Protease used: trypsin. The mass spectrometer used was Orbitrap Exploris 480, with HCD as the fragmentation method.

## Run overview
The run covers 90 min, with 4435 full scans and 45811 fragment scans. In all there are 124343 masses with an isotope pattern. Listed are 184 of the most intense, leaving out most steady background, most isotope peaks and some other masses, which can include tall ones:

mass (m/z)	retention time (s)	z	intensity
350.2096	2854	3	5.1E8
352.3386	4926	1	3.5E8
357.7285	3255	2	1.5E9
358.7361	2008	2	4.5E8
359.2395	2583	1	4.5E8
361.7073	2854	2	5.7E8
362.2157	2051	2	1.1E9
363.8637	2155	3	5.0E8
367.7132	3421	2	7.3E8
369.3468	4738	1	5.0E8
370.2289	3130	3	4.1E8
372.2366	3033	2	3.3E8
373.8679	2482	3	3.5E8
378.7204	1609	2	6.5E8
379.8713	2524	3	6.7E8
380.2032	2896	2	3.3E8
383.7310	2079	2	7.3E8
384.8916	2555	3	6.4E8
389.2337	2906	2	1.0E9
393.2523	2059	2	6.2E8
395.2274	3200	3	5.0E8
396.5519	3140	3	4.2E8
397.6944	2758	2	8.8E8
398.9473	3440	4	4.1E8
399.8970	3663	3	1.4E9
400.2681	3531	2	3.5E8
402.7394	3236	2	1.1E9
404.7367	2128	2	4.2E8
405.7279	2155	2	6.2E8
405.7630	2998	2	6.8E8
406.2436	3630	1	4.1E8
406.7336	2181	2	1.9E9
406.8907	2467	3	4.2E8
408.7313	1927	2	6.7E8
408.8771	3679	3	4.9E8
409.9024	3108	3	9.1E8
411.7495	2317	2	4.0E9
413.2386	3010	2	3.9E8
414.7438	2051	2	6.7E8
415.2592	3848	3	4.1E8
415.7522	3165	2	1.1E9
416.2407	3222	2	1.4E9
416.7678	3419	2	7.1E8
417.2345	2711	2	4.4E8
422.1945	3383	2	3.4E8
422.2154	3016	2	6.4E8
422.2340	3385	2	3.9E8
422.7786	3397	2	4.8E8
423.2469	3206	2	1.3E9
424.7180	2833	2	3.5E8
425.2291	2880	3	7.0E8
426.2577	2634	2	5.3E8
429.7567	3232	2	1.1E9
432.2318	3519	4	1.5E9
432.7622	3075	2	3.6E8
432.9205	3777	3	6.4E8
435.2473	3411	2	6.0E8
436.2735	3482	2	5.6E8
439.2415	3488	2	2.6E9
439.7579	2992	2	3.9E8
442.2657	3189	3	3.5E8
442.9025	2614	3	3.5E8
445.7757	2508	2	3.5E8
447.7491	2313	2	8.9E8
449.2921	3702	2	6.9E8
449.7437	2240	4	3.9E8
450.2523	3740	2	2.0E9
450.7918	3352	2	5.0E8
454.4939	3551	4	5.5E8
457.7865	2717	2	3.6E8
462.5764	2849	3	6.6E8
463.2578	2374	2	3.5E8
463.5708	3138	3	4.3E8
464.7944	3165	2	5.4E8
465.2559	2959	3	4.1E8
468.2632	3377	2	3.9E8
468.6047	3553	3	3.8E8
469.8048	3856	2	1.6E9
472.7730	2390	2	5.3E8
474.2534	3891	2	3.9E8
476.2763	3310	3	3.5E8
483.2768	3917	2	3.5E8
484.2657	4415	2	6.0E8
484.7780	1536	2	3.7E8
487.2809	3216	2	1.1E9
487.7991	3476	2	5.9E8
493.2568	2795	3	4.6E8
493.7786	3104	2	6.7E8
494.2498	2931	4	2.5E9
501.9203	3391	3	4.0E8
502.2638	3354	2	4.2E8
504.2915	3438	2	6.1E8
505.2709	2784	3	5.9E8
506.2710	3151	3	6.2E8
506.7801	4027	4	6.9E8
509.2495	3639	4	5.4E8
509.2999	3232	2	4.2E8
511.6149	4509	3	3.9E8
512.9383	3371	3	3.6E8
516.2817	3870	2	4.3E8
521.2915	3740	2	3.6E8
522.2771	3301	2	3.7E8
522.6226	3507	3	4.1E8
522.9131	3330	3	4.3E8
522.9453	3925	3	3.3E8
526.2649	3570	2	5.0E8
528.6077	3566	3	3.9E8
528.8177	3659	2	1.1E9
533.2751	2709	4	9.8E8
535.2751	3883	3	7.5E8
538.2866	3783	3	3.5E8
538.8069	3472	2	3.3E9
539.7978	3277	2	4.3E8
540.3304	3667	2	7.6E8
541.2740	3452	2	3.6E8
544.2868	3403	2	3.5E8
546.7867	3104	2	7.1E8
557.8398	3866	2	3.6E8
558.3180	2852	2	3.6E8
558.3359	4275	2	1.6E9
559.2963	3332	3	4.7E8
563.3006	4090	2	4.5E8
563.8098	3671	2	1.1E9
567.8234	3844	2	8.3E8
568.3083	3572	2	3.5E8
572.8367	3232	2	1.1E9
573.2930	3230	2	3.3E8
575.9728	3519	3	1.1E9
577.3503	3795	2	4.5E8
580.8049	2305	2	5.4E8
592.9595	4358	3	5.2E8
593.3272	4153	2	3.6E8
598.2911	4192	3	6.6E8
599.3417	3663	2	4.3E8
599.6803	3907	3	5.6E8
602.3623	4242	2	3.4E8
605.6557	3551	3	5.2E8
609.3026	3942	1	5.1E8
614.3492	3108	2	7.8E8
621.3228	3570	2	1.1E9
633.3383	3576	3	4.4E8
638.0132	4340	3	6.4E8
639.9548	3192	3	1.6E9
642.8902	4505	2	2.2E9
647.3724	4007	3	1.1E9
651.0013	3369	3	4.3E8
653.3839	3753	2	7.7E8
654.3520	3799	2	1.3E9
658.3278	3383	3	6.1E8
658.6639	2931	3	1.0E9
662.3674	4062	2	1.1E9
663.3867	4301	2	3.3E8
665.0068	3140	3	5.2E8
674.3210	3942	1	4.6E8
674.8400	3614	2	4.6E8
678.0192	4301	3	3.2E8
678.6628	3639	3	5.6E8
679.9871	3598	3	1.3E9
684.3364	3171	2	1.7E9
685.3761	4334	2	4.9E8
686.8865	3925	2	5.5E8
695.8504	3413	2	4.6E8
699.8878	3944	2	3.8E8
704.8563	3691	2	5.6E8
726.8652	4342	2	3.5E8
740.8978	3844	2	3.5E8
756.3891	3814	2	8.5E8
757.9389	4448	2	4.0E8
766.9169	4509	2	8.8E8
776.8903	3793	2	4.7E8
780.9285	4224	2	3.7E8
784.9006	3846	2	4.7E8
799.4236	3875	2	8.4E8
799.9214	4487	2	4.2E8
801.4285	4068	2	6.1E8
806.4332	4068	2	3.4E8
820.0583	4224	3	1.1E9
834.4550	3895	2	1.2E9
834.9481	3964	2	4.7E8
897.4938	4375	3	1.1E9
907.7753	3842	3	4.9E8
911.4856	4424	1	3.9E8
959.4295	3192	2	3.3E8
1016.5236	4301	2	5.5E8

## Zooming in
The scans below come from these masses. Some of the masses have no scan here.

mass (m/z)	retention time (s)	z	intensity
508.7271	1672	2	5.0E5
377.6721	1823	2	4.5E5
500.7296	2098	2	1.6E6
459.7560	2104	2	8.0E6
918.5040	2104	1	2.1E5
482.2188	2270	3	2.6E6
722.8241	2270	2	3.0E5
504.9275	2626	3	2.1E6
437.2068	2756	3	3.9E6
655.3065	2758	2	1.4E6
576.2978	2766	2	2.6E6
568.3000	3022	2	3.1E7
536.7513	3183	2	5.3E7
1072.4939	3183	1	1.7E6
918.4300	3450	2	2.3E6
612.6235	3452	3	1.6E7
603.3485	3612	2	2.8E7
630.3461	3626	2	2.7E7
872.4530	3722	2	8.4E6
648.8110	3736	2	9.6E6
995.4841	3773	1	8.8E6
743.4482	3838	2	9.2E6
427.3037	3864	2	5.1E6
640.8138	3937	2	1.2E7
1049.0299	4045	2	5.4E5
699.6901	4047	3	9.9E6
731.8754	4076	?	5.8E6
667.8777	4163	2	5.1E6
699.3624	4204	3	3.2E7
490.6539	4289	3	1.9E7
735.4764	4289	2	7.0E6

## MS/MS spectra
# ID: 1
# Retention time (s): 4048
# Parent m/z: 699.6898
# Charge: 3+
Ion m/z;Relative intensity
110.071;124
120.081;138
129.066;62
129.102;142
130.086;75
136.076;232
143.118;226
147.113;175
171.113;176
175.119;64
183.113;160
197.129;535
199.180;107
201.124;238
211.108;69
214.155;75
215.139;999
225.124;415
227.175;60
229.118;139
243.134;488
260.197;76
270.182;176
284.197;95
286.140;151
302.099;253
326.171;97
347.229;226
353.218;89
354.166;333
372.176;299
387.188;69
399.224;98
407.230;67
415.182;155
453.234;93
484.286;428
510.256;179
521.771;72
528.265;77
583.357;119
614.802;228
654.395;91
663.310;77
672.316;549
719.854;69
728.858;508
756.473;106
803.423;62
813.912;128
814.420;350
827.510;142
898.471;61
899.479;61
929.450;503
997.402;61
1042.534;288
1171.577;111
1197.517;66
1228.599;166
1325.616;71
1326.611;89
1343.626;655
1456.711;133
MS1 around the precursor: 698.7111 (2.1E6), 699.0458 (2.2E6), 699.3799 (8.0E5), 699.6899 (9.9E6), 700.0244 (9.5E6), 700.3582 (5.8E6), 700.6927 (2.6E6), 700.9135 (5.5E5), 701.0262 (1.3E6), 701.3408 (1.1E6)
Matched peaks:
| m/z | ion |
|---|---|
| 215.139 | a2 |
| 1343.626 | y12 |
| 672.316 | y12++ |
| 728.858 | y13++ |
| 929.450 | y8 |
| 243.134 | b2 |
| 484.286 | y4 |
| 225.124 | b2-H2O |
| 814.420 | y7 |
| 354.166 | b3-H2O |
| 372.176 | b3 |
| 1042.534 | y9 |
| 302.099 | internal N[+0.9840]GE |
| 201.124 | internal SL |
| 614.802 | y11++ |
| 347.229 | y3 |
| 143.118 | internal GL-CO |
| 510.256 | b5-H2O |
| 270.182 | internal VGL |
| 171.113 | internal GL |
| 147.113 | y1 |
| 1228.599 | y11 |
| 183.113 | internal SL-H2O |
| 415.182 | internal LN[+0.9840]GE |
| 286.140 | internal EVG |
| 129.102 | y1-H2O |
| 229.118 | internal EV |
| 1456.711 | y13 |
| 813.912 | y15++ |
| 110.071 | imm H |
| 583.357 | y5 |
| 1171.577 | y10 |
| 199.180 | internal LL-CO |
| 399.224 | internal LEVG |
| 284.197 | internal GLL |
| 453.234 | b4-H2O |
| 654.395 | y6 |
| 1326.611 | y12-H2O isotope |
| 663.310 | y12-H2O++ |
| 528.265 | b5 |
| 260.197 | y2 |
| 130.086 | y1-NH3 |
| 521.771 | y9++ |
| 1325.616 | y12-H2O |
| 719.854 | y13-H2O++ |
| 211.108 | internal EV-H2O |
| 227.175 | internal LL |
Candidate: ELEVGLLN[+0.9840]GEIDC[+57.0215]AVHSLK
How sure: near certain, 99%
Could also be: none

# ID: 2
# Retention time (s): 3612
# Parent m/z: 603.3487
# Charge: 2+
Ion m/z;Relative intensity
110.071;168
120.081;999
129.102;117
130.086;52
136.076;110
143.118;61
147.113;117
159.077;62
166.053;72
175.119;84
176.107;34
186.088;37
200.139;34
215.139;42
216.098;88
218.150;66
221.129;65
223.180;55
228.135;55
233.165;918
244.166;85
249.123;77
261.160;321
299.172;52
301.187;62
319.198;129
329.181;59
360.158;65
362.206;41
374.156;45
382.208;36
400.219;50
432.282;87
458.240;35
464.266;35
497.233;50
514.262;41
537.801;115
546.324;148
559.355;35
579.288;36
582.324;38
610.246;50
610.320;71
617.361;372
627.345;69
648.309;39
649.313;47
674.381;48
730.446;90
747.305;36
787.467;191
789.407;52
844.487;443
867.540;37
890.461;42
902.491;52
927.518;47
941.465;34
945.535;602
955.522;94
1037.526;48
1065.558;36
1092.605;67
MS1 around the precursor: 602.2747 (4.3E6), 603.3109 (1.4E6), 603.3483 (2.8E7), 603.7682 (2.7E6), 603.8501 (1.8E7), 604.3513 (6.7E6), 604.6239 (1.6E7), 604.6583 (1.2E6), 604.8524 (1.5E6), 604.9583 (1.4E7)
Matched peaks:
| m/z | ion |
|---|---|
| 120.081 | imm F |
| 233.165 | a2 |
| 945.535 | y10 |
| 844.487 | y9 |
| 617.361 | y6 |
| 261.160 | b2 |
| 787.467 | y8 |
| 546.324 | y5 |
| 319.198 | y3 |
| 147.113 | y1 |
| 129.102 | y1-H2O |
| 537.801 | y11-H2O++ |
| 730.446 | y7 |
| 216.098 | internal TGG |
| 432.282 | y4 |
| 249.123 | internal FT |
| 1092.605 | y11 |
| 218.150 | y2 |
| 221.129 | internal FT-CO |
| 301.187 | y3-H2O |
| 159.077 | internal TG |
| 329.181 | internal NLT |
| 228.135 | internal NL |
| 299.172 | internal IAN |
| 130.086 | y1-NH3 |
| 400.219 | internal ANLT |
| 927.518 | y10-H2O |
| 215.139 | internal LT |
| 362.206 | b3 |
| 186.088 | internal AN |
| 464.266 | y10-H2O++ |
| 458.240 | b5-H2O |
| 200.139 | y2-H2O |
Candidate: LFTGGIANLTAK
How sure: near certain, 99%
Could also be: none

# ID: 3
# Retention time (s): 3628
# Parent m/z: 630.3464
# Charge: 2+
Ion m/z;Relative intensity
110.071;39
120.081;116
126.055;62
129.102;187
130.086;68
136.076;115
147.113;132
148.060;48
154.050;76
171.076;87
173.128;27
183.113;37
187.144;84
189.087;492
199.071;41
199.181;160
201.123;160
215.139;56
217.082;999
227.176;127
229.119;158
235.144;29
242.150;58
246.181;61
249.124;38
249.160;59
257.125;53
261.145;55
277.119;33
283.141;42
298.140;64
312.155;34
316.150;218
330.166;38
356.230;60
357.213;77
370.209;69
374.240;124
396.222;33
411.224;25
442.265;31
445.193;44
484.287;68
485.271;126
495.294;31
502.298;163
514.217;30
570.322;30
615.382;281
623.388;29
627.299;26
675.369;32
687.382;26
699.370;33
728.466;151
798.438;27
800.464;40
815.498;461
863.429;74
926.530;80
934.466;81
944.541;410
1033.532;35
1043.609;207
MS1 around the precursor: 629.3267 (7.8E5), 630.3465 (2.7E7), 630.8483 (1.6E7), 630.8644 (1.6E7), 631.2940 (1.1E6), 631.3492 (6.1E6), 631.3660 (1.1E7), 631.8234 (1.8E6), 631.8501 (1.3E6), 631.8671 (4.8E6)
Matched peaks:
| m/z | ion |
|---|---|
| 217.082 | b2 |
| 189.087 | a2 |
| 815.498 | y7 |
| 944.541 | y8 |
| 615.382 | y5 |
| 316.150 | b3 |
| 1043.609 | y9 |
| 129.102 | y1-H2O |
| 502.298 | y4 |
| 199.181 | internal LL-CO |
| 201.123 | internal SL |
| 229.119 | internal EV |
| 728.466 | y6 |
| 147.113 | y1 |
| 227.176 | internal LL |
| 485.271 | y4-NH3 |
| 374.240 | y3 |
| 926.530 | y8-H2O |
| 357.213 | y3-NH3 |
| 370.209 | internal LQQ |
| 484.287 | y4-H2O |
| 130.086 | y1-NH3 |
| 298.140 | b3-H2O |
| 246.181 | y2 |
| 356.230 | y3-H2O |
| 242.150 | internal LQ |
| 257.125 | internal QQ |
| 445.193 | b4 |
| 199.071 | b2-H2O |
| 330.166 | internal ESL |
| 183.113 | internal SL-H2O |
| 312.155 | internal ESL-H2O |
| 442.265 | internal SLLQ |
| 514.217 | b5-H2O |
| 173.128 | internal SL-CO |
| 627.299 | b6-H2O |
Candidate: SEVESLLQQVK
How sure: near certain, 99%
Could also be: none

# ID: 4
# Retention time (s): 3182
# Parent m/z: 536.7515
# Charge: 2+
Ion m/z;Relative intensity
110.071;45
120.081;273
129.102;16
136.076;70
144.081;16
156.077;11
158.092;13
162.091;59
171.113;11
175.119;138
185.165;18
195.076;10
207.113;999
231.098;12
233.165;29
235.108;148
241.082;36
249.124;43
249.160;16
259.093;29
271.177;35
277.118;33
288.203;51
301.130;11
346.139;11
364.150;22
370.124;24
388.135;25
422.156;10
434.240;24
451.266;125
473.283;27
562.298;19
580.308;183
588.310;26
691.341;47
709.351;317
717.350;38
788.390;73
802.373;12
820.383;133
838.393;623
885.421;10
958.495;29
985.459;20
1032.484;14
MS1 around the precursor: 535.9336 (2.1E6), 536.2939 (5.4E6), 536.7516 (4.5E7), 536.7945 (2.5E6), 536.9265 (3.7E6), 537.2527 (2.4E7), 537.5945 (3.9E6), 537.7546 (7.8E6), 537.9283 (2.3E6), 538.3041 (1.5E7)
Matched peaks:
| m/z | ion |
|---|---|
| 207.113 | a2 |
| 838.393 | y6 |
| 709.351 | y5 |
| 120.081 | imm F |
| 580.308 | y4 |
| 235.108 | b2 |
| 175.119 | y1 |
| 820.383 | y6-H2O |
| 451.266 | y3 |
| 136.076 | imm Y |
| 288.203 | y2 |
| 691.341 | y5-H2O |
| 249.124 | internal FE-CO |
| 241.082 | internal EE-H2O |
| 271.177 | y2-NH3 |
| 277.118 | internal FE |
| 259.093 | internal EE |
| 388.135 | internal EEE |
| 434.240 | y3-NH3 |
| 370.124 | internal EEE-H2O |
| 364.150 | b3 |
| 985.459 | y7 |
| 562.298 | y4-H2O |
| 158.092 | y1-NH3 |
| 231.098 | internal EE-CO |
| 346.139 | b3-H2O |
| 422.156 | internal EEY |
Candidate: SFEEEYLR
How sure: near certain, 99%
Could also be: none

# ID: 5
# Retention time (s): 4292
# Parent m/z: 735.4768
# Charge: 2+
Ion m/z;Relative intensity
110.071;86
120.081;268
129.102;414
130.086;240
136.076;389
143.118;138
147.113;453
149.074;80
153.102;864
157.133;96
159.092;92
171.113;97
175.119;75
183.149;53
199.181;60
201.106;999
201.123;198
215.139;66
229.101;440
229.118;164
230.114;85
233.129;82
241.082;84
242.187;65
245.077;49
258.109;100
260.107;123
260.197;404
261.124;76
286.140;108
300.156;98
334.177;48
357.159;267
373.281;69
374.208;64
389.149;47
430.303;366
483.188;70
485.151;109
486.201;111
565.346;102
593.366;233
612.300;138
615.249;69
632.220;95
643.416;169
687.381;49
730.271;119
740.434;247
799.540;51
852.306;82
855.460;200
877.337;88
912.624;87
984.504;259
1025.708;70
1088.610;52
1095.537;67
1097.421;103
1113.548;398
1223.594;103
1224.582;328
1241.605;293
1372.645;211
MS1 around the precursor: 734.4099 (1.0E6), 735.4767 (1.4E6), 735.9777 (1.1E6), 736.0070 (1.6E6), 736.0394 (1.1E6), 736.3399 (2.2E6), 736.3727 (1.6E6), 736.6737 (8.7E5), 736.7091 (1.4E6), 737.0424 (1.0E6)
Matched peaks:
| m/z | ion |
|---|---|
| 147.113 | y1 |
| 129.102 | y1-H2O |
| 260.197 | y2 |
| 136.076 | imm Y |
| 430.303 | y4 |
| 130.086 | y1-NH3 |
| 643.416 | y11++ |
| 157.133 | a2 |
| 912.624 | y8 |
| 1025.708 | y9 |
| 373.281 | y3 |
| 242.187 | y2-H2O |
| 374.208 | internal LPY |
| 799.540 | y7 |
Candidate: ALPYLIQKLGLLK
How sure: near certain, 99%
Could also be: none

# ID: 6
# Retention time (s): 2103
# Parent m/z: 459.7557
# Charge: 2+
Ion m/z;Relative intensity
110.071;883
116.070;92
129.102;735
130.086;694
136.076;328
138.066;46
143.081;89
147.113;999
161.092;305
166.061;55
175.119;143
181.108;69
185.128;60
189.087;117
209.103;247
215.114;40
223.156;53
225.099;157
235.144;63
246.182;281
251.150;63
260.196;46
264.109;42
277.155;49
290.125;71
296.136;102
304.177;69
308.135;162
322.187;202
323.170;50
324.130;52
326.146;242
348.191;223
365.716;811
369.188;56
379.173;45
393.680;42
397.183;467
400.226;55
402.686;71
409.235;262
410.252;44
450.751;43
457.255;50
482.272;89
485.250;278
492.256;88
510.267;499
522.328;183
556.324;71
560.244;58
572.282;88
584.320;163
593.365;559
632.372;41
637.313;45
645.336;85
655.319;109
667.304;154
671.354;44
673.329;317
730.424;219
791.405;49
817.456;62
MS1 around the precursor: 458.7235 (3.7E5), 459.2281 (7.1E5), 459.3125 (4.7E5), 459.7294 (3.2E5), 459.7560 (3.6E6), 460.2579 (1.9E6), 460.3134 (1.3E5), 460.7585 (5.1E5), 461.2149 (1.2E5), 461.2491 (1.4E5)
Matched peaks:
| m/z | ion |
|---|---|
| 147.113 | y1 |
| 110.071 | imm H |
| 365.716 | y6++ |
| 129.102 | y1-H2O |
| 130.086 | y1-NH3 |
| 593.365 | y5 |
| 510.267 | b5 |
| 397.183 | b4 |
| 136.076 | imm Y |
| 673.329 | b6 |
| 161.092 | a2 |
| 246.182 | y2 |
| 485.250 | internal HAIY |
| 409.235 | y7++ |
| 209.103 | internal HA |
| 326.146 | b3 |
| 348.191 | internal AIY |
| 730.424 | y6 |
| 322.187 | internal HAI |
| 522.328 | y4 |
| 308.135 | b3-H2O |
| 225.099 | internal SH |
| 189.087 | b2 |
| 655.319 | b6-H2O |
| 296.136 | internal SHA |
| 482.272 | a5 |
| 492.256 | b5-H2O |
| 645.336 | a6 |
| 181.108 | internal HA-CO |
| 817.456 | y7 |
| 185.128 | internal AI |
| 369.188 | a4 |
| 400.226 | y7-H2O++ |
| 277.155 | internal IY |
| 379.173 | b4-H2O |
| 450.751 | precursor-H2O++ |
Candidate: TSHAIYVK
How sure: near certain, 99%
Could also be: none

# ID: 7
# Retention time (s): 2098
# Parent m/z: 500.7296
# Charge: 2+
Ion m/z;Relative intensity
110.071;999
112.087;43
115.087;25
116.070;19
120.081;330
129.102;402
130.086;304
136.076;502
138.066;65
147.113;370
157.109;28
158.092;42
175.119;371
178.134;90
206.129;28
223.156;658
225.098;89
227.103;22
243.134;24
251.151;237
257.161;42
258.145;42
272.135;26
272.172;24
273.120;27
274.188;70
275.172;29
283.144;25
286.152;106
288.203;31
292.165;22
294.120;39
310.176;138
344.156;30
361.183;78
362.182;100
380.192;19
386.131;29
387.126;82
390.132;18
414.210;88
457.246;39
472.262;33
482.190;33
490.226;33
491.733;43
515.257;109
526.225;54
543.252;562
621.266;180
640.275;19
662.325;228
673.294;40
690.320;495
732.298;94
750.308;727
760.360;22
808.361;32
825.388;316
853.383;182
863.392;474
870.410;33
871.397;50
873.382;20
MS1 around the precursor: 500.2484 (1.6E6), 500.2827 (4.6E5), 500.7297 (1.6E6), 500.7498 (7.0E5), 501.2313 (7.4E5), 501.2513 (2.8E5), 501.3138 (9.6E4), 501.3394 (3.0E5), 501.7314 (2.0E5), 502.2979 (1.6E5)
Matched peaks:
| m/z | ion |
|---|---|
| 110.071 | imm H |
| 750.308 | y6 |
| 223.156 | a2 |
| 863.392 | y7 |
| 175.119 | y1 |
| 251.151 | b2 |
| 621.266 | y5 |
| 362.182 | b3-H2O |
| 732.298 | y6-H2O |
| 361.183 | y3 |
| 112.087 | imm R-NH3 |
| 158.092 | y1-NH3 |
| 490.226 | y4 |
| 344.156 | y3-NH3 |
| 157.109 | y1-H2O |
| 273.120 | y2-NH3 |
| 272.135 | y2-H2O |
| 243.134 | internal IE |
| 380.192 | b3 |
| 640.275 | b5 |
| 390.132 | internal EME |
Candidate: HIEMEADR
How sure: near certain, 99%
Could also be: none

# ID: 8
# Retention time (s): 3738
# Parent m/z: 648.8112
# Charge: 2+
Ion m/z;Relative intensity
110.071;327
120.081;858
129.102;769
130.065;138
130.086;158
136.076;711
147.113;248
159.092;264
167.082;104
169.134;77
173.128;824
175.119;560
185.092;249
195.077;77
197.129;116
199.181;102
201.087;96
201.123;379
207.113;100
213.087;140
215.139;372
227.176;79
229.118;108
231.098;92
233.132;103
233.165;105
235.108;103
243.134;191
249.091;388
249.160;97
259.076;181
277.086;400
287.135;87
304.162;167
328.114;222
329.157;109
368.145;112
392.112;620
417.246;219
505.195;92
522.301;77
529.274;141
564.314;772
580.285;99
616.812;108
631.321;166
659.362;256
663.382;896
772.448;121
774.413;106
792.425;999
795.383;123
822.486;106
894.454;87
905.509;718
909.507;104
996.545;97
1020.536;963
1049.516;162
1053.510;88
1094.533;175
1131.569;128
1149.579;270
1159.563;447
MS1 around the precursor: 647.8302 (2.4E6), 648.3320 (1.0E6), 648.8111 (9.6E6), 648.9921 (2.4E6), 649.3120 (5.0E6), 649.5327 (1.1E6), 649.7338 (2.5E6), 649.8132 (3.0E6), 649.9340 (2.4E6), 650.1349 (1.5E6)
Matched peaks:
| m/z | ion |
|---|---|
| 792.425 | y6 |
| 1020.536 | y8 |
| 663.382 | y5 |
| 120.081 | imm F |
| 564.314 | y4 |
| 905.509 | y7 |
| 392.112 | b3 |
| 175.119 | y1 |
| 277.086 | b2 |
| 249.091 | a2 |
| 201.123 | internal DL-CO |
| 1149.579 | y9 |
| 328.114 | b3-CH4SO |
| 417.246 | y3 |
| 259.076 | b2-H2O |
| 304.162 | y2 |
| 213.087 | b2-CH4SO |
| 1131.569 | y9-H2O |
| 616.812 | precursor-CH4SO++ |
| 229.118 | internal DL |
| 774.413 | y6-H2O |
| 505.195 | b4 |
| 287.135 | y2-NH3 |
Candidate: M[+15.9949]EDLEVFIER
How sure: near certain, 99%
Could also be: none
Probable second peptide in the scan: EILYEDWSHIHALYR, 3+, precursor 648.99. Ions: b2 243.134, y4 522.301, y5 659.362, y6 772.448, y7 909.507

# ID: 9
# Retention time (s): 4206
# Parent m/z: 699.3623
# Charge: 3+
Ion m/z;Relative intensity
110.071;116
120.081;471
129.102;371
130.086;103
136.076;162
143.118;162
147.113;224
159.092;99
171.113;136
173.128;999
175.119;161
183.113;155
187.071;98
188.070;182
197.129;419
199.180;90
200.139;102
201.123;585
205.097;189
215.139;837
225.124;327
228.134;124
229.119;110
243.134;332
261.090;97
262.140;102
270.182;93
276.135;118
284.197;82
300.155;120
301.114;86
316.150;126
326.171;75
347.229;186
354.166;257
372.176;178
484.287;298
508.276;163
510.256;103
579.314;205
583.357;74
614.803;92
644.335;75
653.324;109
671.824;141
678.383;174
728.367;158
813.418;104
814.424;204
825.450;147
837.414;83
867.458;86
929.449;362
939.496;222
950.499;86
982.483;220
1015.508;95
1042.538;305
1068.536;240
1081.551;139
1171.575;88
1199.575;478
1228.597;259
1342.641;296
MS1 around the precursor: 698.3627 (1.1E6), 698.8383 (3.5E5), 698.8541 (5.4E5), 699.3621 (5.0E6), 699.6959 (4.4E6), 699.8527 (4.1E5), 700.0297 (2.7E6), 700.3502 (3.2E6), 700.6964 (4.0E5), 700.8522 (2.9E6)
Relative to scan 1, this peptide measures about 0.98 Da lighter. Shared peaks include that scan's y4, y5, y7, y8, y9, y10, y11 and y11++. Shifted by that mass, divided by the ion's charge: that scan's y12 to 1342.641, y12++ to 671.824, y13++ to 728.367, y15++ to 813.418.
Matched peaks:
| m/z | ion |
|---|---|
| 215.139 | a2 |
| 129.102 | y1-H2O |
| 929.449 | y8 |
| 243.134 | b2 |
| 225.124 | b2-H2O |
| 1042.538 | y9 |
| 484.287 | y4 |
| 1342.641 | y12 |
| 1228.597 | y11 |
| 354.166 | b3-H2O |
| 147.113 | y1 |
| 814.424 | y7 |
| 347.229 | y3 |
| 372.176 | b3 |
| 728.367 | y13++ |
| 671.824 | y12++ |
| 300.155 | internal GEI |
| 110.071 | imm H |
| 813.418 | y15++ |
| 130.086 | y1-NH3 |
| 510.256 | b5-H2O |
| 270.182 | internal VGL |
| 614.803 | y11++ |
| 1171.575 | y10 |
| 301.114 | internal NGE |
| 284.197 | internal GLL |
| 583.357 | y5 |
Candidate: ELEVGLLNGEIDC[+57.0215]AVHSLK
How sure: near certain, 99%
Could also be: none
Probable second peptide in the scan: TVMENFVAFVDK, 2+, precursor 700.35. Ions: b2 201.123, y2 262.140, y4 508.276, y5 579.314, y6 678.383, y7 825.450, y8 939.496, y9 1068.536, y10 1199.575

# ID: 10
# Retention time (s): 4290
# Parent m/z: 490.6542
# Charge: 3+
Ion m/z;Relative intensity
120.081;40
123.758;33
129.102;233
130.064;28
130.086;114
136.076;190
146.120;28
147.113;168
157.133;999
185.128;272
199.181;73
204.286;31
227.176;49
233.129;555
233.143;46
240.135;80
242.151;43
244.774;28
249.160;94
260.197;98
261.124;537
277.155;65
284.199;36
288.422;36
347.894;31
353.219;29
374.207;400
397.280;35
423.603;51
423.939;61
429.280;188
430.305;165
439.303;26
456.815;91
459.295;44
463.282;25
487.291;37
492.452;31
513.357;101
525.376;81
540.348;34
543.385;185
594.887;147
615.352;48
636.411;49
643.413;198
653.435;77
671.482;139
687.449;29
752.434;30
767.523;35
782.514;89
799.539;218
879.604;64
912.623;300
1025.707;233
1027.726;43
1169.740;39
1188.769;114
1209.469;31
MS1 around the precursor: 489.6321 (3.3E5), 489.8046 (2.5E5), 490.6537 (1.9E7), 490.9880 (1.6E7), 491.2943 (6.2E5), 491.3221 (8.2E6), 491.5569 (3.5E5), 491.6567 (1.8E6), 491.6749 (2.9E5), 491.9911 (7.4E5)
Same neutral mass as scan 5, in a different charge state and at about the same time. The peaks in common include that scan's y1, y2, y4, y7, y8, y9 and y11++.
Matched peaks:
| m/z | ion |
|---|---|
| 157.133 | a2 |
| 233.129 | internal PY-CO |
| 261.124 | internal PY |
| 374.207 | internal LPY |
| 912.623 | y8 |
| 185.128 | b2 |
| 129.102 | y1-H2O |
| 1025.707 | y9 |
| 799.539 | y7 |
| 643.413 | y11++ |
| 136.076 | imm Y |
| 429.280 | y11+++ |
| 543.385 | y5 |
| 147.113 | y1 |
| 430.305 | y4 |
| 594.887 | y10++ |
| 671.482 | y6 |
| 1188.769 | y10 |
| 130.086 | y1-NH3 |
| 513.357 | y9++ |
| 260.197 | y2 |
| 249.160 | internal YL-CO |
| 456.815 | y8++ |
| 782.514 | y7-NH3 |
| 199.181 | internal LI-CO |
| 277.155 | internal YL |
| 227.176 | internal LI |
| 615.352 | internal PYLIQ |
| 242.151 | internal IQ |
| 487.291 | internal LPYL |
| 284.199 | internal LGL |
| 397.280 | internal LGLL |
Candidate: ALPYLIQKLGLLK
How sure: near certain, 99%
Could also be: none

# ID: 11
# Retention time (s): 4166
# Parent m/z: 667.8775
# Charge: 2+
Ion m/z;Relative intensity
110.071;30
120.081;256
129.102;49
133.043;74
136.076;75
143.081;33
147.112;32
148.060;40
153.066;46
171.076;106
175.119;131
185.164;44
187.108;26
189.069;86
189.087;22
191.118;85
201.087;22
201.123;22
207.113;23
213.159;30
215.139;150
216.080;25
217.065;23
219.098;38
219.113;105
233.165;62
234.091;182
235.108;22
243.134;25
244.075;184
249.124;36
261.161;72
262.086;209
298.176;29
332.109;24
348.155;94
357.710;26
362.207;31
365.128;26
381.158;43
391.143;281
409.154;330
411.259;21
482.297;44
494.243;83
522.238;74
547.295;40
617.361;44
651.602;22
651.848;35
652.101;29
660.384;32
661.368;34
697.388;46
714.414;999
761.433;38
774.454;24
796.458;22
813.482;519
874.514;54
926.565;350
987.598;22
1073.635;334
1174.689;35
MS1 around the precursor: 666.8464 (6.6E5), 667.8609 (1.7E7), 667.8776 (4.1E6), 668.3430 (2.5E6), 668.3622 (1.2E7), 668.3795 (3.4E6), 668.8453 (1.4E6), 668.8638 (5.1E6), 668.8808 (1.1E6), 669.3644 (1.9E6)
Matched peaks:
| m/z | ion |
|---|---|
| 120.081 | imm F |
| 215.139 | y2 |
| 219.113 | b2 |
| 348.155 | b3 |
| 191.118 | a2 |
| 874.514 | y9 |
| 482.297 | y5 |
| 761.433 | y8 |
| 110.071 | imm H |
| 987.598 | y10 |
Candidate: FAELLAAHPGLPV
How sure: likely, 75%
Could also be: none

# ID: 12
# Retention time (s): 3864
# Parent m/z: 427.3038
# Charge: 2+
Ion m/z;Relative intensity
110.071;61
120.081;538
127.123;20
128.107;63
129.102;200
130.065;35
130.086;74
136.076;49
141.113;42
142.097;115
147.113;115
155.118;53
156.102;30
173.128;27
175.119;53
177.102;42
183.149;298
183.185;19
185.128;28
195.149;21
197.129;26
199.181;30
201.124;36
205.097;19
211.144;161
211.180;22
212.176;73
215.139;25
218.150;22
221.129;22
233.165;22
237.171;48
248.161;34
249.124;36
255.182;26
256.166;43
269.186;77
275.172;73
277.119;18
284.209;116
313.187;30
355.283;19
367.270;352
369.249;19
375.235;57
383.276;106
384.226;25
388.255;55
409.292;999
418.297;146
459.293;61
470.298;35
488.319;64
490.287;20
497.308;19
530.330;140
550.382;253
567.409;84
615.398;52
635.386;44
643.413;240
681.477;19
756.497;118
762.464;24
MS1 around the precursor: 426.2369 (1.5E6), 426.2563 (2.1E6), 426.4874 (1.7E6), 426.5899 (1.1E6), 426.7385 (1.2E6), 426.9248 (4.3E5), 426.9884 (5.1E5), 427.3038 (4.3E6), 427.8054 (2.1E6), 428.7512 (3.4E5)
Matched peaks: -
Candidate: unknown

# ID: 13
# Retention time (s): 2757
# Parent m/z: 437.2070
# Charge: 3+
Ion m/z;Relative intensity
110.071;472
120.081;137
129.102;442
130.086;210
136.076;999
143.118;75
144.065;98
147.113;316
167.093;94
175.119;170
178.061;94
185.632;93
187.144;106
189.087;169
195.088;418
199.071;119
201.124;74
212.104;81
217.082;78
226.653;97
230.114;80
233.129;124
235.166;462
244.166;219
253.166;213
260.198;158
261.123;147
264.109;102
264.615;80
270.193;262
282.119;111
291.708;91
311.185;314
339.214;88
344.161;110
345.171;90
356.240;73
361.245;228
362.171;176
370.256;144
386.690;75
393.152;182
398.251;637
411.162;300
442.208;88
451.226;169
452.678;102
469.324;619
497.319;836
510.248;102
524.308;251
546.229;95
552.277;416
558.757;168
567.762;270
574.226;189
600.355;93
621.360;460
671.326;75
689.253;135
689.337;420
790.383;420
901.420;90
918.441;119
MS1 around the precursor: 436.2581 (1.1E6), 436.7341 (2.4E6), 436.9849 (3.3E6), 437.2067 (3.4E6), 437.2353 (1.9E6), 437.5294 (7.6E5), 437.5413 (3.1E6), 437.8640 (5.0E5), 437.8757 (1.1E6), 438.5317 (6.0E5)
Matched peaks:
| m/z | ion |
|---|---|
| 136.076 | imm Y |
| 110.071 | imm H |
| 621.360 | y5 |
| 129.102 | y1-H2O |
| 195.088 | b2 |
| 147.113 | y1 |
| 311.185 | y5++ |
| 411.162 | b4 |
| 524.308 | y4 |
| 361.245 | y3 |
| 130.086 | y1-NH3 |
| 574.226 | b5 |
| 393.152 | b4-H2O |
| 362.171 | internal PYT |
| 260.198 | y2 |
| 689.253 | b6 |
| 282.119 | b3 |
| 344.161 | internal PYT-H2O |
| 264.109 | b3-H2O |
| 546.229 | a5 |
| 167.093 | a2 |
Candidate: GHSEYDPYTLK
How sure: near certain, 99%
Could also be: none

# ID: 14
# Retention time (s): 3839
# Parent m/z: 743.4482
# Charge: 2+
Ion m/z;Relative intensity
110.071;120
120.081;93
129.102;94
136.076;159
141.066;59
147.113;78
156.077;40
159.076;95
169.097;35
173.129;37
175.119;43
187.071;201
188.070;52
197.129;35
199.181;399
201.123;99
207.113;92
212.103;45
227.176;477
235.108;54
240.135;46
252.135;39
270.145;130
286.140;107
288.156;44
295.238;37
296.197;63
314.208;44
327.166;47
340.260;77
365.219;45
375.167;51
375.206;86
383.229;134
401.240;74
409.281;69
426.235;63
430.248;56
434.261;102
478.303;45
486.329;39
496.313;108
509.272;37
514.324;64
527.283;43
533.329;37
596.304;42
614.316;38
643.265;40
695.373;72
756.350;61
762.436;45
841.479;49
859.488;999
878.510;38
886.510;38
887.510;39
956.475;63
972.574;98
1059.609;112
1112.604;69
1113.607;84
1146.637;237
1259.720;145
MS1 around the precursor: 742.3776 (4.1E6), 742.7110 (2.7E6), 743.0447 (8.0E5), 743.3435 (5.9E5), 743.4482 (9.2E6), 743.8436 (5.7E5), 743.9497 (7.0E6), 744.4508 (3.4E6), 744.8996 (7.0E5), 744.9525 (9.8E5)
Matched peaks:
| m/z | ion |
|---|---|
| 859.488 | y9 |
| 227.176 | b2 |
| 199.181 | a2 |
| 1146.637 | y12 |
| 1259.720 | y13 |
| 270.145 | internal LSS-H2O |
| 1059.609 | y11 |
| 496.313 | b5-H2O |
| 434.261 | y4 |
| 201.123 | internal LS |
| 972.574 | y10 |
| 159.076 | internal GT |
| 129.102 | y1-H2O |
| 147.113 | y1 |
| 340.260 | b3 |
| 401.240 | internal LLSS |
| 409.281 | b4-H2O |
| 514.324 | b5 |
| 426.235 | internal PGTAV |
| 296.197 | internal LLS-H2O |
| 141.066 | internal GT-H2O |
| 430.248 | y9++ |
| 841.479 | y9-H2O |
| 327.166 | internal PGTA |
| 762.436 | y8 |
| 288.156 | internal LSS |
| 314.208 | internal LLS |
| 527.283 | internal PGTAVT |
| 486.329 | a5 |
| 173.129 | internal LS-CO |
| 533.329 | y5 |
Candidate: ILLSSLPGTAVTSVK
How sure: near certain, 99%
Could also be: none

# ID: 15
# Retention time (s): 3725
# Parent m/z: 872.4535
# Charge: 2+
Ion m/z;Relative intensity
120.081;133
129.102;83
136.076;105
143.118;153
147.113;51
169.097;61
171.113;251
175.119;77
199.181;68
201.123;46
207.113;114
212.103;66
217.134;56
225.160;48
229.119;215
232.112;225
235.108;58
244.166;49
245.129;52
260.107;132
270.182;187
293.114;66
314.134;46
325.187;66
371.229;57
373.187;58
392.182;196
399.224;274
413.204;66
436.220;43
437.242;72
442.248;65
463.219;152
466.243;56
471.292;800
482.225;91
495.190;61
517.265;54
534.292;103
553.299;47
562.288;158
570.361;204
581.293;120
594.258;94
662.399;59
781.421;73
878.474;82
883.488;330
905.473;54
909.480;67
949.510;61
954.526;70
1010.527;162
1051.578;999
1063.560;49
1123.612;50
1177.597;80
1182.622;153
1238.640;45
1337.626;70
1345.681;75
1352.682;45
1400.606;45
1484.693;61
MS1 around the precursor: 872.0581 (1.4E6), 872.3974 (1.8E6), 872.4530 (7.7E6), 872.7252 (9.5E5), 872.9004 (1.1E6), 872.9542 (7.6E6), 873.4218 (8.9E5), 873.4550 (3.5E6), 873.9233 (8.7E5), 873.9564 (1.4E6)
Matched peaks:
| m/z | ion |
|---|---|
| 1051.578 | y10 |
| 471.292 | y4 |
| 883.488 | y8 |
| 399.224 | b4 |
| 171.113 | b2 |
| 229.119 | internal VE |
| 570.361 | y5 |
| 392.182 | internal VEY |
| 270.182 | b3 |
| 562.288 | b5 |
| 143.118 | a2 |
| 1182.622 | y11 |
| 581.293 | internal PAPTDV |
| 136.076 | imm Y |
| 534.292 | a5 |
| 482.225 | internal PAPTD |
| 129.102 | y1-H2O |
| 1345.681 | y12 |
| 954.526 | y9 |
| 325.187 | internal PNI |
| 413.204 | internal PTDV |
| 293.114 | internal EY |
| 212.103 | internal PN |
| 442.248 | y8++ |
| 169.097 | internal PA |
| 371.229 | a4 |
| 147.113 | y1 |
| 314.134 | internal PTD |
| 201.123 | internal VE-CO |
Candidate: AVVEYMPAPTDVPNIK
How sure: near certain, 99%
Could also be: none

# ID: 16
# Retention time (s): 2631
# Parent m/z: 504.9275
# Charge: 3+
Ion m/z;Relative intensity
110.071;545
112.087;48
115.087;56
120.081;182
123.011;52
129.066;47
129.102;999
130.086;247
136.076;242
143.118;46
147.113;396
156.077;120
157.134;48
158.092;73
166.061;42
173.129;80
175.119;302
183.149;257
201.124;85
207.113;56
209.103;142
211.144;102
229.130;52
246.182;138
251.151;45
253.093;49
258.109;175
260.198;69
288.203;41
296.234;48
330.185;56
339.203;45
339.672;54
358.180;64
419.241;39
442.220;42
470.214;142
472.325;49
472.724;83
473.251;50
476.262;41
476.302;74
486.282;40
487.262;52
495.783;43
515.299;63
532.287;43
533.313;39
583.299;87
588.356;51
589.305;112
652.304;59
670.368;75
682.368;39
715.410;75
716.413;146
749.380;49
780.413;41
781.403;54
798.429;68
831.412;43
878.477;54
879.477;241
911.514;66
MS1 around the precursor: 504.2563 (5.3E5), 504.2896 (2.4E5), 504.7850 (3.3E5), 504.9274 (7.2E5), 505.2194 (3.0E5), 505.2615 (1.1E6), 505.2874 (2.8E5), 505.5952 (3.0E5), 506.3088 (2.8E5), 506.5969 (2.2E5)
Matched peaks:
| m/z | ion |
|---|---|
| 110.071 | imm H |
| 175.119 | y1 |
| 120.081 | imm F |
| 209.103 | b2 |
| 470.214 | b4 |
| 589.305 | y6 |
| 583.299 | b5 |
| 158.092 | y1-NH3 |
| 229.130 | y2-NH3 |
| 112.087 | imm R-NH3 |
| 532.287 | y5 |
| 831.412 | y8 |
| 442.220 | a4 |
| 682.368 | b6 |
Candidate: HANFIVNQGNATAR
How sure: near certain, 99%
Could also be: none

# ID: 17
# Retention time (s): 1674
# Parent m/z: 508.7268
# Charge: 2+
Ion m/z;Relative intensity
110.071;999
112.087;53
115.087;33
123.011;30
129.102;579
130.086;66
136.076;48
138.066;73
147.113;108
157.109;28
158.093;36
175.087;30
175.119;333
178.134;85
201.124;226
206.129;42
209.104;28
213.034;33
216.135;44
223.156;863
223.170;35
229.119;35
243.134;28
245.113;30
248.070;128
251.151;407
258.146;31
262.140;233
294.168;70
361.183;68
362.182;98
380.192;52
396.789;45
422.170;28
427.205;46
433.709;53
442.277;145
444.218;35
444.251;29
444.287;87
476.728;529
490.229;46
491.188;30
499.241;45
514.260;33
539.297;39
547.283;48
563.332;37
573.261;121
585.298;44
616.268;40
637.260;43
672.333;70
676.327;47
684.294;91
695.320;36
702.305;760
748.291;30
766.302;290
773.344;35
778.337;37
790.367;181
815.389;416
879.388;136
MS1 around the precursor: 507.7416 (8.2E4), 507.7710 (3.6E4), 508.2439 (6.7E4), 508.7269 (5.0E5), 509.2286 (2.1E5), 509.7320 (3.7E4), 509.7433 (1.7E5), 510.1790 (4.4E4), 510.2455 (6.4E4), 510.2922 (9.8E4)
Relative to scan 7, this peptide measures about 15.99 Da heavier. The peaks in common include scan 7's b2, b3, y1, y3 and y4. Moved by the same mass: that scan's y5 to 637.260, y6 to 766.302, y7 to 879.388.
Matched peaks:
| m/z | ion |
|---|---|
| 110.071 | imm H |
| 223.156 | a2 |
| 702.305 | y6-CH4SO |
| 476.728 | precursor-CH4SO++ |
| 815.389 | y7-CH4SO |
| 251.151 | b2 |
| 175.119 | y1 |
| 766.302 | y6 |
| 879.388 | y7 |
| 573.261 | y5-CH4SO |
| 362.182 | b3-H2O |
| 361.183 | y3 |
| 112.087 | imm R-NH3 |
| 380.192 | b3 |
| 490.229 | y4 |
| 637.260 | y5 |
| 778.337 | b7-CH4SO |
| 158.093 | y1-NH3 |
| 748.291 | y6-H2O |
| 157.109 | y1-H2O |
Candidate: HIEM[+15.9949]EADR
How sure: near certain, 99%
Could also be: none

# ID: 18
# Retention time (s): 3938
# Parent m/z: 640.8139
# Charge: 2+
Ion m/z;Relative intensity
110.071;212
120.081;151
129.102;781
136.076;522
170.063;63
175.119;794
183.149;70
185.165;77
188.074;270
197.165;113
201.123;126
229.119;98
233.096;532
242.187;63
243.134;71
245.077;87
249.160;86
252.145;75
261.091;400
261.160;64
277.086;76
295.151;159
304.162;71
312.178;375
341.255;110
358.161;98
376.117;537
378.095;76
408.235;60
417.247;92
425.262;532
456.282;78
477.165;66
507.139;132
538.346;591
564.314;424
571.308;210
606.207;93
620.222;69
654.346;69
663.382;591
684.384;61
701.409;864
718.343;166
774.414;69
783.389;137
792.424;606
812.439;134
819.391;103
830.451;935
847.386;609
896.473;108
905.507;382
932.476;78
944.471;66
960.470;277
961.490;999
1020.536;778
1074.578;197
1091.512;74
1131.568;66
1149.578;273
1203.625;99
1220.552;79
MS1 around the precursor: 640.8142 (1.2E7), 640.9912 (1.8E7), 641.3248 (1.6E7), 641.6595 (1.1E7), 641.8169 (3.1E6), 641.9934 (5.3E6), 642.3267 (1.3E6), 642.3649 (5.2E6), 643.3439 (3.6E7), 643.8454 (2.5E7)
Compared with scan 8, this peptide measures about 15.99 Da lighter. Recurring here: scan 8's y2, y3, y4, y5, y6, y7, y8 and y9. Moved by the same mass: scan 8's b2 to 261.091, b3 to 376.117.
Matched peaks:
| m/z | ion |
|---|---|
| 175.119 | y1 |
| 1020.536 | y8 |
| 792.424 | y6 |
| 663.382 | y5 |
| 376.117 | b3 |
| 233.096 | a2 |
| 564.314 | y4 |
| 261.091 | b2 |
| 905.507 | y7 |
| 1149.578 | y9 |
| 120.081 | imm F |
| 358.161 | internal EDL |
| 417.247 | y3 |
| 304.162 | y2 |
| 774.414 | y6-H2O |
| 1131.568 | y9-H2O |
Candidate: MEDLEVFIER
How sure: near certain, 99%
Could also be: none

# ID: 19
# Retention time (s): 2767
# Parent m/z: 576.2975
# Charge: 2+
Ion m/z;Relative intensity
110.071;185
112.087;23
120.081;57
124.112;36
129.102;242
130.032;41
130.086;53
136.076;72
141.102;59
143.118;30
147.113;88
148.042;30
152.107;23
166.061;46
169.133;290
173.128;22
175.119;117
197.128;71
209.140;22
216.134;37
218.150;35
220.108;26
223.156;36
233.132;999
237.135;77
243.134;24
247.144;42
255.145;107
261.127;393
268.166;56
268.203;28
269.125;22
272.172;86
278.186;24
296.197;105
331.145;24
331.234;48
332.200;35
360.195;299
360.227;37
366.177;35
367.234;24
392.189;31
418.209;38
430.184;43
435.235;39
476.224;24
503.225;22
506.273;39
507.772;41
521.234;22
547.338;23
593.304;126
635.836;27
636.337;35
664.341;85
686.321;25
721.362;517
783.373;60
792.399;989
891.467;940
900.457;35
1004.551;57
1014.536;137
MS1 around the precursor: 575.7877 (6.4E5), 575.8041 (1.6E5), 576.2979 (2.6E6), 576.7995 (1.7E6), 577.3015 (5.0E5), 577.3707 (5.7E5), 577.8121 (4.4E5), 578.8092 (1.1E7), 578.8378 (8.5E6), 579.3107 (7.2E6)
Matched peaks:
| m/z | ion |
|---|---|
| 233.132 | a2 |
| 792.399 | y8 |
| 891.467 | y9 |
| 721.362 | y7 |
| 261.127 | b2 |
| 360.195 | b3 |
| 593.304 | y5 |
| 175.119 | y1 |
| 255.145 | y2-NH3 |
| 296.197 | b3-CH4SO |
| 272.172 | y2 |
| 664.341 | y6 |
| 136.076 | imm Y |
| 197.128 | b2-CH4SO |
| 1004.551 | y10 |
| 435.235 | y3 |
| 506.273 | y4 |
| 418.209 | y3-NH3 |
| 332.200 | a3 |
| 367.234 | b4-CH4SO |
| 112.087 | imm R-NH3 |
Candidate: M[+15.9949]IVAGASAYPR
How sure: near certain, 99%
Could also be: none

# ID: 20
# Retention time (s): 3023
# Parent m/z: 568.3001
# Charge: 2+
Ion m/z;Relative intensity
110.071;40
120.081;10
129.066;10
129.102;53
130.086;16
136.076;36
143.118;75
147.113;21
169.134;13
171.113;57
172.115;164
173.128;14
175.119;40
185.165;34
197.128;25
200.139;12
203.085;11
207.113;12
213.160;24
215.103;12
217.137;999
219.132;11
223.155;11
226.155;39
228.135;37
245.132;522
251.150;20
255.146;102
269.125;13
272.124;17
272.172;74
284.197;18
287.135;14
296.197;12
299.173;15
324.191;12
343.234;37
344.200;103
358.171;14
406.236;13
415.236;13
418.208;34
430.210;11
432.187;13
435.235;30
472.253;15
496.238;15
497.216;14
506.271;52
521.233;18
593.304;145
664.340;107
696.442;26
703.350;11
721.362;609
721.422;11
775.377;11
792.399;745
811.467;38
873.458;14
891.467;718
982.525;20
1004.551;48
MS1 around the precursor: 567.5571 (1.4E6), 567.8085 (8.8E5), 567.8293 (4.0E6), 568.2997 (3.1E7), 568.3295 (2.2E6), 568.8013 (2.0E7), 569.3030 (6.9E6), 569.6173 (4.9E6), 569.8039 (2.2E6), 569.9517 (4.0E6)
Relative to scan 19, the neutral mass is about 15.99 Da lighter. The peaks in common include that scan's y3, y4, y5, y6, y7, y8, y9 and y10. Shifted by that mass: that scan's b2 to 245.132, b3 to 344.200.
Matched peaks:
| m/z | ion |
|---|---|
| 217.137 | a2 |
| 792.399 | y8 |
| 891.467 | y9 |
| 721.362 | y7 |
| 245.132 | b2 |
| 593.304 | y5 |
| 664.340 | y6 |
| 344.200 | b3 |
| 255.146 | y2-NH3 |
| 143.118 | internal VA-CO |
| 272.172 | y2 |
| 171.113 | internal VA |
| 506.271 | y4 |
| 1004.551 | y10 |
| 175.119 | y1 |
| 228.135 | internal VAG |
| 136.076 | imm Y |
| 185.165 | internal IV-CO |
| 418.208 | y3-NH3 |
| 435.235 | y3 |
| 213.160 | internal IV |
| 284.197 | internal IVA |
| 299.173 | internal VAGA |
| 287.135 | internal AGAS |
| 873.458 | y9-H2O |
| 415.236 | b4 |
| 775.377 | y8-NH3 |
| 703.350 | y7-H2O |
| 129.066 | internal AG |
Candidate: MIVAGASAYPR
How sure: near certain, 99%
Could also be: none

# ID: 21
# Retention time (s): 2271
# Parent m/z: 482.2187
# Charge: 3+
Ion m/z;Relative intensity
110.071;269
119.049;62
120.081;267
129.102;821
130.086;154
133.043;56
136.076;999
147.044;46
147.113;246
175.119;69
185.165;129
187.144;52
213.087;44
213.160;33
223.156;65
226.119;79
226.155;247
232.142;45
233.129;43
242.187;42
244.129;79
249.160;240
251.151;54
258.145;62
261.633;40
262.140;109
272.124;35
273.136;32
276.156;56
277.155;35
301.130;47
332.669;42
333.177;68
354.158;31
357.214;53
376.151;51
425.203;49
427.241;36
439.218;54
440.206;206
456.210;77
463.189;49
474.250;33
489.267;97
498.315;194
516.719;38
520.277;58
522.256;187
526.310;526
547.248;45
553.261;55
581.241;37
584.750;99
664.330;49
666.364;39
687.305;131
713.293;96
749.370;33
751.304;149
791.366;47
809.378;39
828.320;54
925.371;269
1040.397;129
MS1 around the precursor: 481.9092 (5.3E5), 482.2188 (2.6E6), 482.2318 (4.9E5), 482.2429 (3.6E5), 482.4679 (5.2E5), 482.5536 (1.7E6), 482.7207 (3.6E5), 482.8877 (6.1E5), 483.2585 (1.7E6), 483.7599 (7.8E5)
Matched peaks:
| m/z | ion |
|---|---|
| 136.076 | imm Y |
| 129.102 | y1-H2O |
| 925.371 | y7 |
| 147.113 | y1 |
| 249.160 | a2 |
| 130.086 | y1-NH3 |
| 1040.397 | y8 |
| 584.750 | y9++ |
| 713.293 | y5 |
| 456.210 | internal KDPD |
| 258.145 | y2-H2O |
| 520.277 | b4 |
| 276.156 | y2 |
| 133.043 | imm C(cam) |
| 553.261 | y4 |
| 439.218 | y3 |
| 828.320 | y6 |
| 357.214 | internal IKD |
| 463.189 | y7++ |
| 277.155 | b2 |
Candidate: YIKDPDC[+57.0215]NYEK
How sure: near certain, 99%
Could also be: none

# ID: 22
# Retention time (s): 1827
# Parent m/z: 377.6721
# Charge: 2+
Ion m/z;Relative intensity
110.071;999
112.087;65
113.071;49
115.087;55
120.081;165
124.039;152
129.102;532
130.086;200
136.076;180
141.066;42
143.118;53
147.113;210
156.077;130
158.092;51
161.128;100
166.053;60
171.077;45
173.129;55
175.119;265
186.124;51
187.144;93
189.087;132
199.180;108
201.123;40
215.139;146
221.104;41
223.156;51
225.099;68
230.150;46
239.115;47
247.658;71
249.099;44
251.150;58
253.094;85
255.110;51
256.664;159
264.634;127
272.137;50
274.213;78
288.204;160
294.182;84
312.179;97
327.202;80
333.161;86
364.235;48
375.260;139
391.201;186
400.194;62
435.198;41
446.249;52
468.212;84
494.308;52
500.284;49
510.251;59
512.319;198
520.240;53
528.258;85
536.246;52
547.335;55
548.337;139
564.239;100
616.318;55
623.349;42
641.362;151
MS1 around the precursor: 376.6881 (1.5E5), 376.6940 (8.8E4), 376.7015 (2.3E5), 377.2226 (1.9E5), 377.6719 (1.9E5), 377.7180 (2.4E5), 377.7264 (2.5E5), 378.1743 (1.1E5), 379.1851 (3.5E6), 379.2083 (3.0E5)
Matched peaks: -
Candidate: unknown

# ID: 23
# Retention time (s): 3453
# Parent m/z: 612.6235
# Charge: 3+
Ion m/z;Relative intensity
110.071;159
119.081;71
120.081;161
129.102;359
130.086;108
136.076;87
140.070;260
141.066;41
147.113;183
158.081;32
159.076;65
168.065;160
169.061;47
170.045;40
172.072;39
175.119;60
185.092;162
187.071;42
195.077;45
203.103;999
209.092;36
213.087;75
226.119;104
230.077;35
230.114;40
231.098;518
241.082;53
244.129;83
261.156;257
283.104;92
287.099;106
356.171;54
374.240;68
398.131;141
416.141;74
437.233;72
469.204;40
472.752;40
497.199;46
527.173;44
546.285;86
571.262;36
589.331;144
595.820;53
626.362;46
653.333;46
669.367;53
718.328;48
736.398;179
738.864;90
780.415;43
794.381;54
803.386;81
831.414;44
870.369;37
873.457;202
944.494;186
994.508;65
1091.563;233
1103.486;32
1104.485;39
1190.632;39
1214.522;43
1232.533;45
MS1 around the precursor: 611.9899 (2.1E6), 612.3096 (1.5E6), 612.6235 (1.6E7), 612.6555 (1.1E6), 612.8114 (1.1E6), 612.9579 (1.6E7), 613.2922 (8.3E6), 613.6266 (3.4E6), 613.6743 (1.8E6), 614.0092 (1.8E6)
Matched peaks:
| m/z | ion |
|---|---|
| 203.103 | a2 |
| 231.098 | b2 |
| 129.102 | y1-H2O |
| 261.156 | y2 |
| 1091.563 | y9 |
| 873.457 | y7 |
| 944.494 | y8 |
| 147.113 | y1 |
| 736.398 | y6 |
| 120.081 | imm F |
| 110.071 | imm H |
| 589.331 | y5 |
| 130.086 | y1-NH3 |
| 287.099 | internal GND |
| 738.864 | y13++ |
| 546.285 | y9++ |
| 244.129 | y2-NH3 |
| 803.386 | y14++ |
| 213.087 | b2-H2O |
| 416.141 | internal EGND |
| 437.233 | y7++ |
| 374.240 | y3 |
| 159.076 | internal EG-CO |
| 794.381 | y14-H2O++ |
| 356.171 | internal FAH |
| 595.820 | y10++ |
| 169.061 | internal EG-H2O |
| 653.333 | y11++ |
| 187.071 | internal EG |
| 472.752 | y8++ |
| 1190.632 | y10 |
| 172.072 | internal GN |
| 230.077 | internal ND |
Candidate: TEEGNDVFAHFSQINK
How sure: near certain, 99%
Could also be: none

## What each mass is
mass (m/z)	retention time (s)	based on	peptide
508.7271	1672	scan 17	HIEM[+15.9949]EADR
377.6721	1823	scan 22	unknown
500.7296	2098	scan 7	HIEMEADR
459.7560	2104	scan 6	TSHAIYVK
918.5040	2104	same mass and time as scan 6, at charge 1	TSHAIYVK
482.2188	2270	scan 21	YIKDPDC[+57.0215]NYEK
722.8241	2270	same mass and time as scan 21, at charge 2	YIKDPDC[+57.0215]NYEK
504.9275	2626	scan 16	HANFIVNQGNATAR
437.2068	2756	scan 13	GHSEYDPYTLK
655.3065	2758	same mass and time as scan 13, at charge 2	GHSEYDPYTLK
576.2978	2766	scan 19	M[+15.9949]IVAGASAYPR
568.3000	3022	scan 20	MIVAGASAYPR
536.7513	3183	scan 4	SFEEEYLR
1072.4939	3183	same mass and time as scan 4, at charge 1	SFEEEYLR
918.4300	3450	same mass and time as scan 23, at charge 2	TEEGNDVFAHFSQINK
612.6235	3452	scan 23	TEEGNDVFAHFSQINK
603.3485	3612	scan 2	LFTGGIANLTAK
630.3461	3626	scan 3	SEVESLLQQVK
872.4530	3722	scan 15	AVVEYMPAPTDVPNIK
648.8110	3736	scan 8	M[+15.9949]EDLEVFIER
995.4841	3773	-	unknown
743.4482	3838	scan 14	ILLSSLPGTAVTSVK
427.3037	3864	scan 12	unknown
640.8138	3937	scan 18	MEDLEVFIER
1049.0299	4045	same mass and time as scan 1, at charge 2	ELEVGLLN[+0.9840]GEIDC[+57.0215]AVHSLK
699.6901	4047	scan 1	ELEVGLLN[+0.9840]GEIDC[+57.0215]AVHSLK
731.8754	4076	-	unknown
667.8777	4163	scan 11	FAELLAAHPGLPV (uncertain)
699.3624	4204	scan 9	ELEVGLLNGEIDC[+57.0215]AVHSLK
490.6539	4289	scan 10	ALPYLIQKLGLLK
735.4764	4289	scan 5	ALPYLIQKLGLLK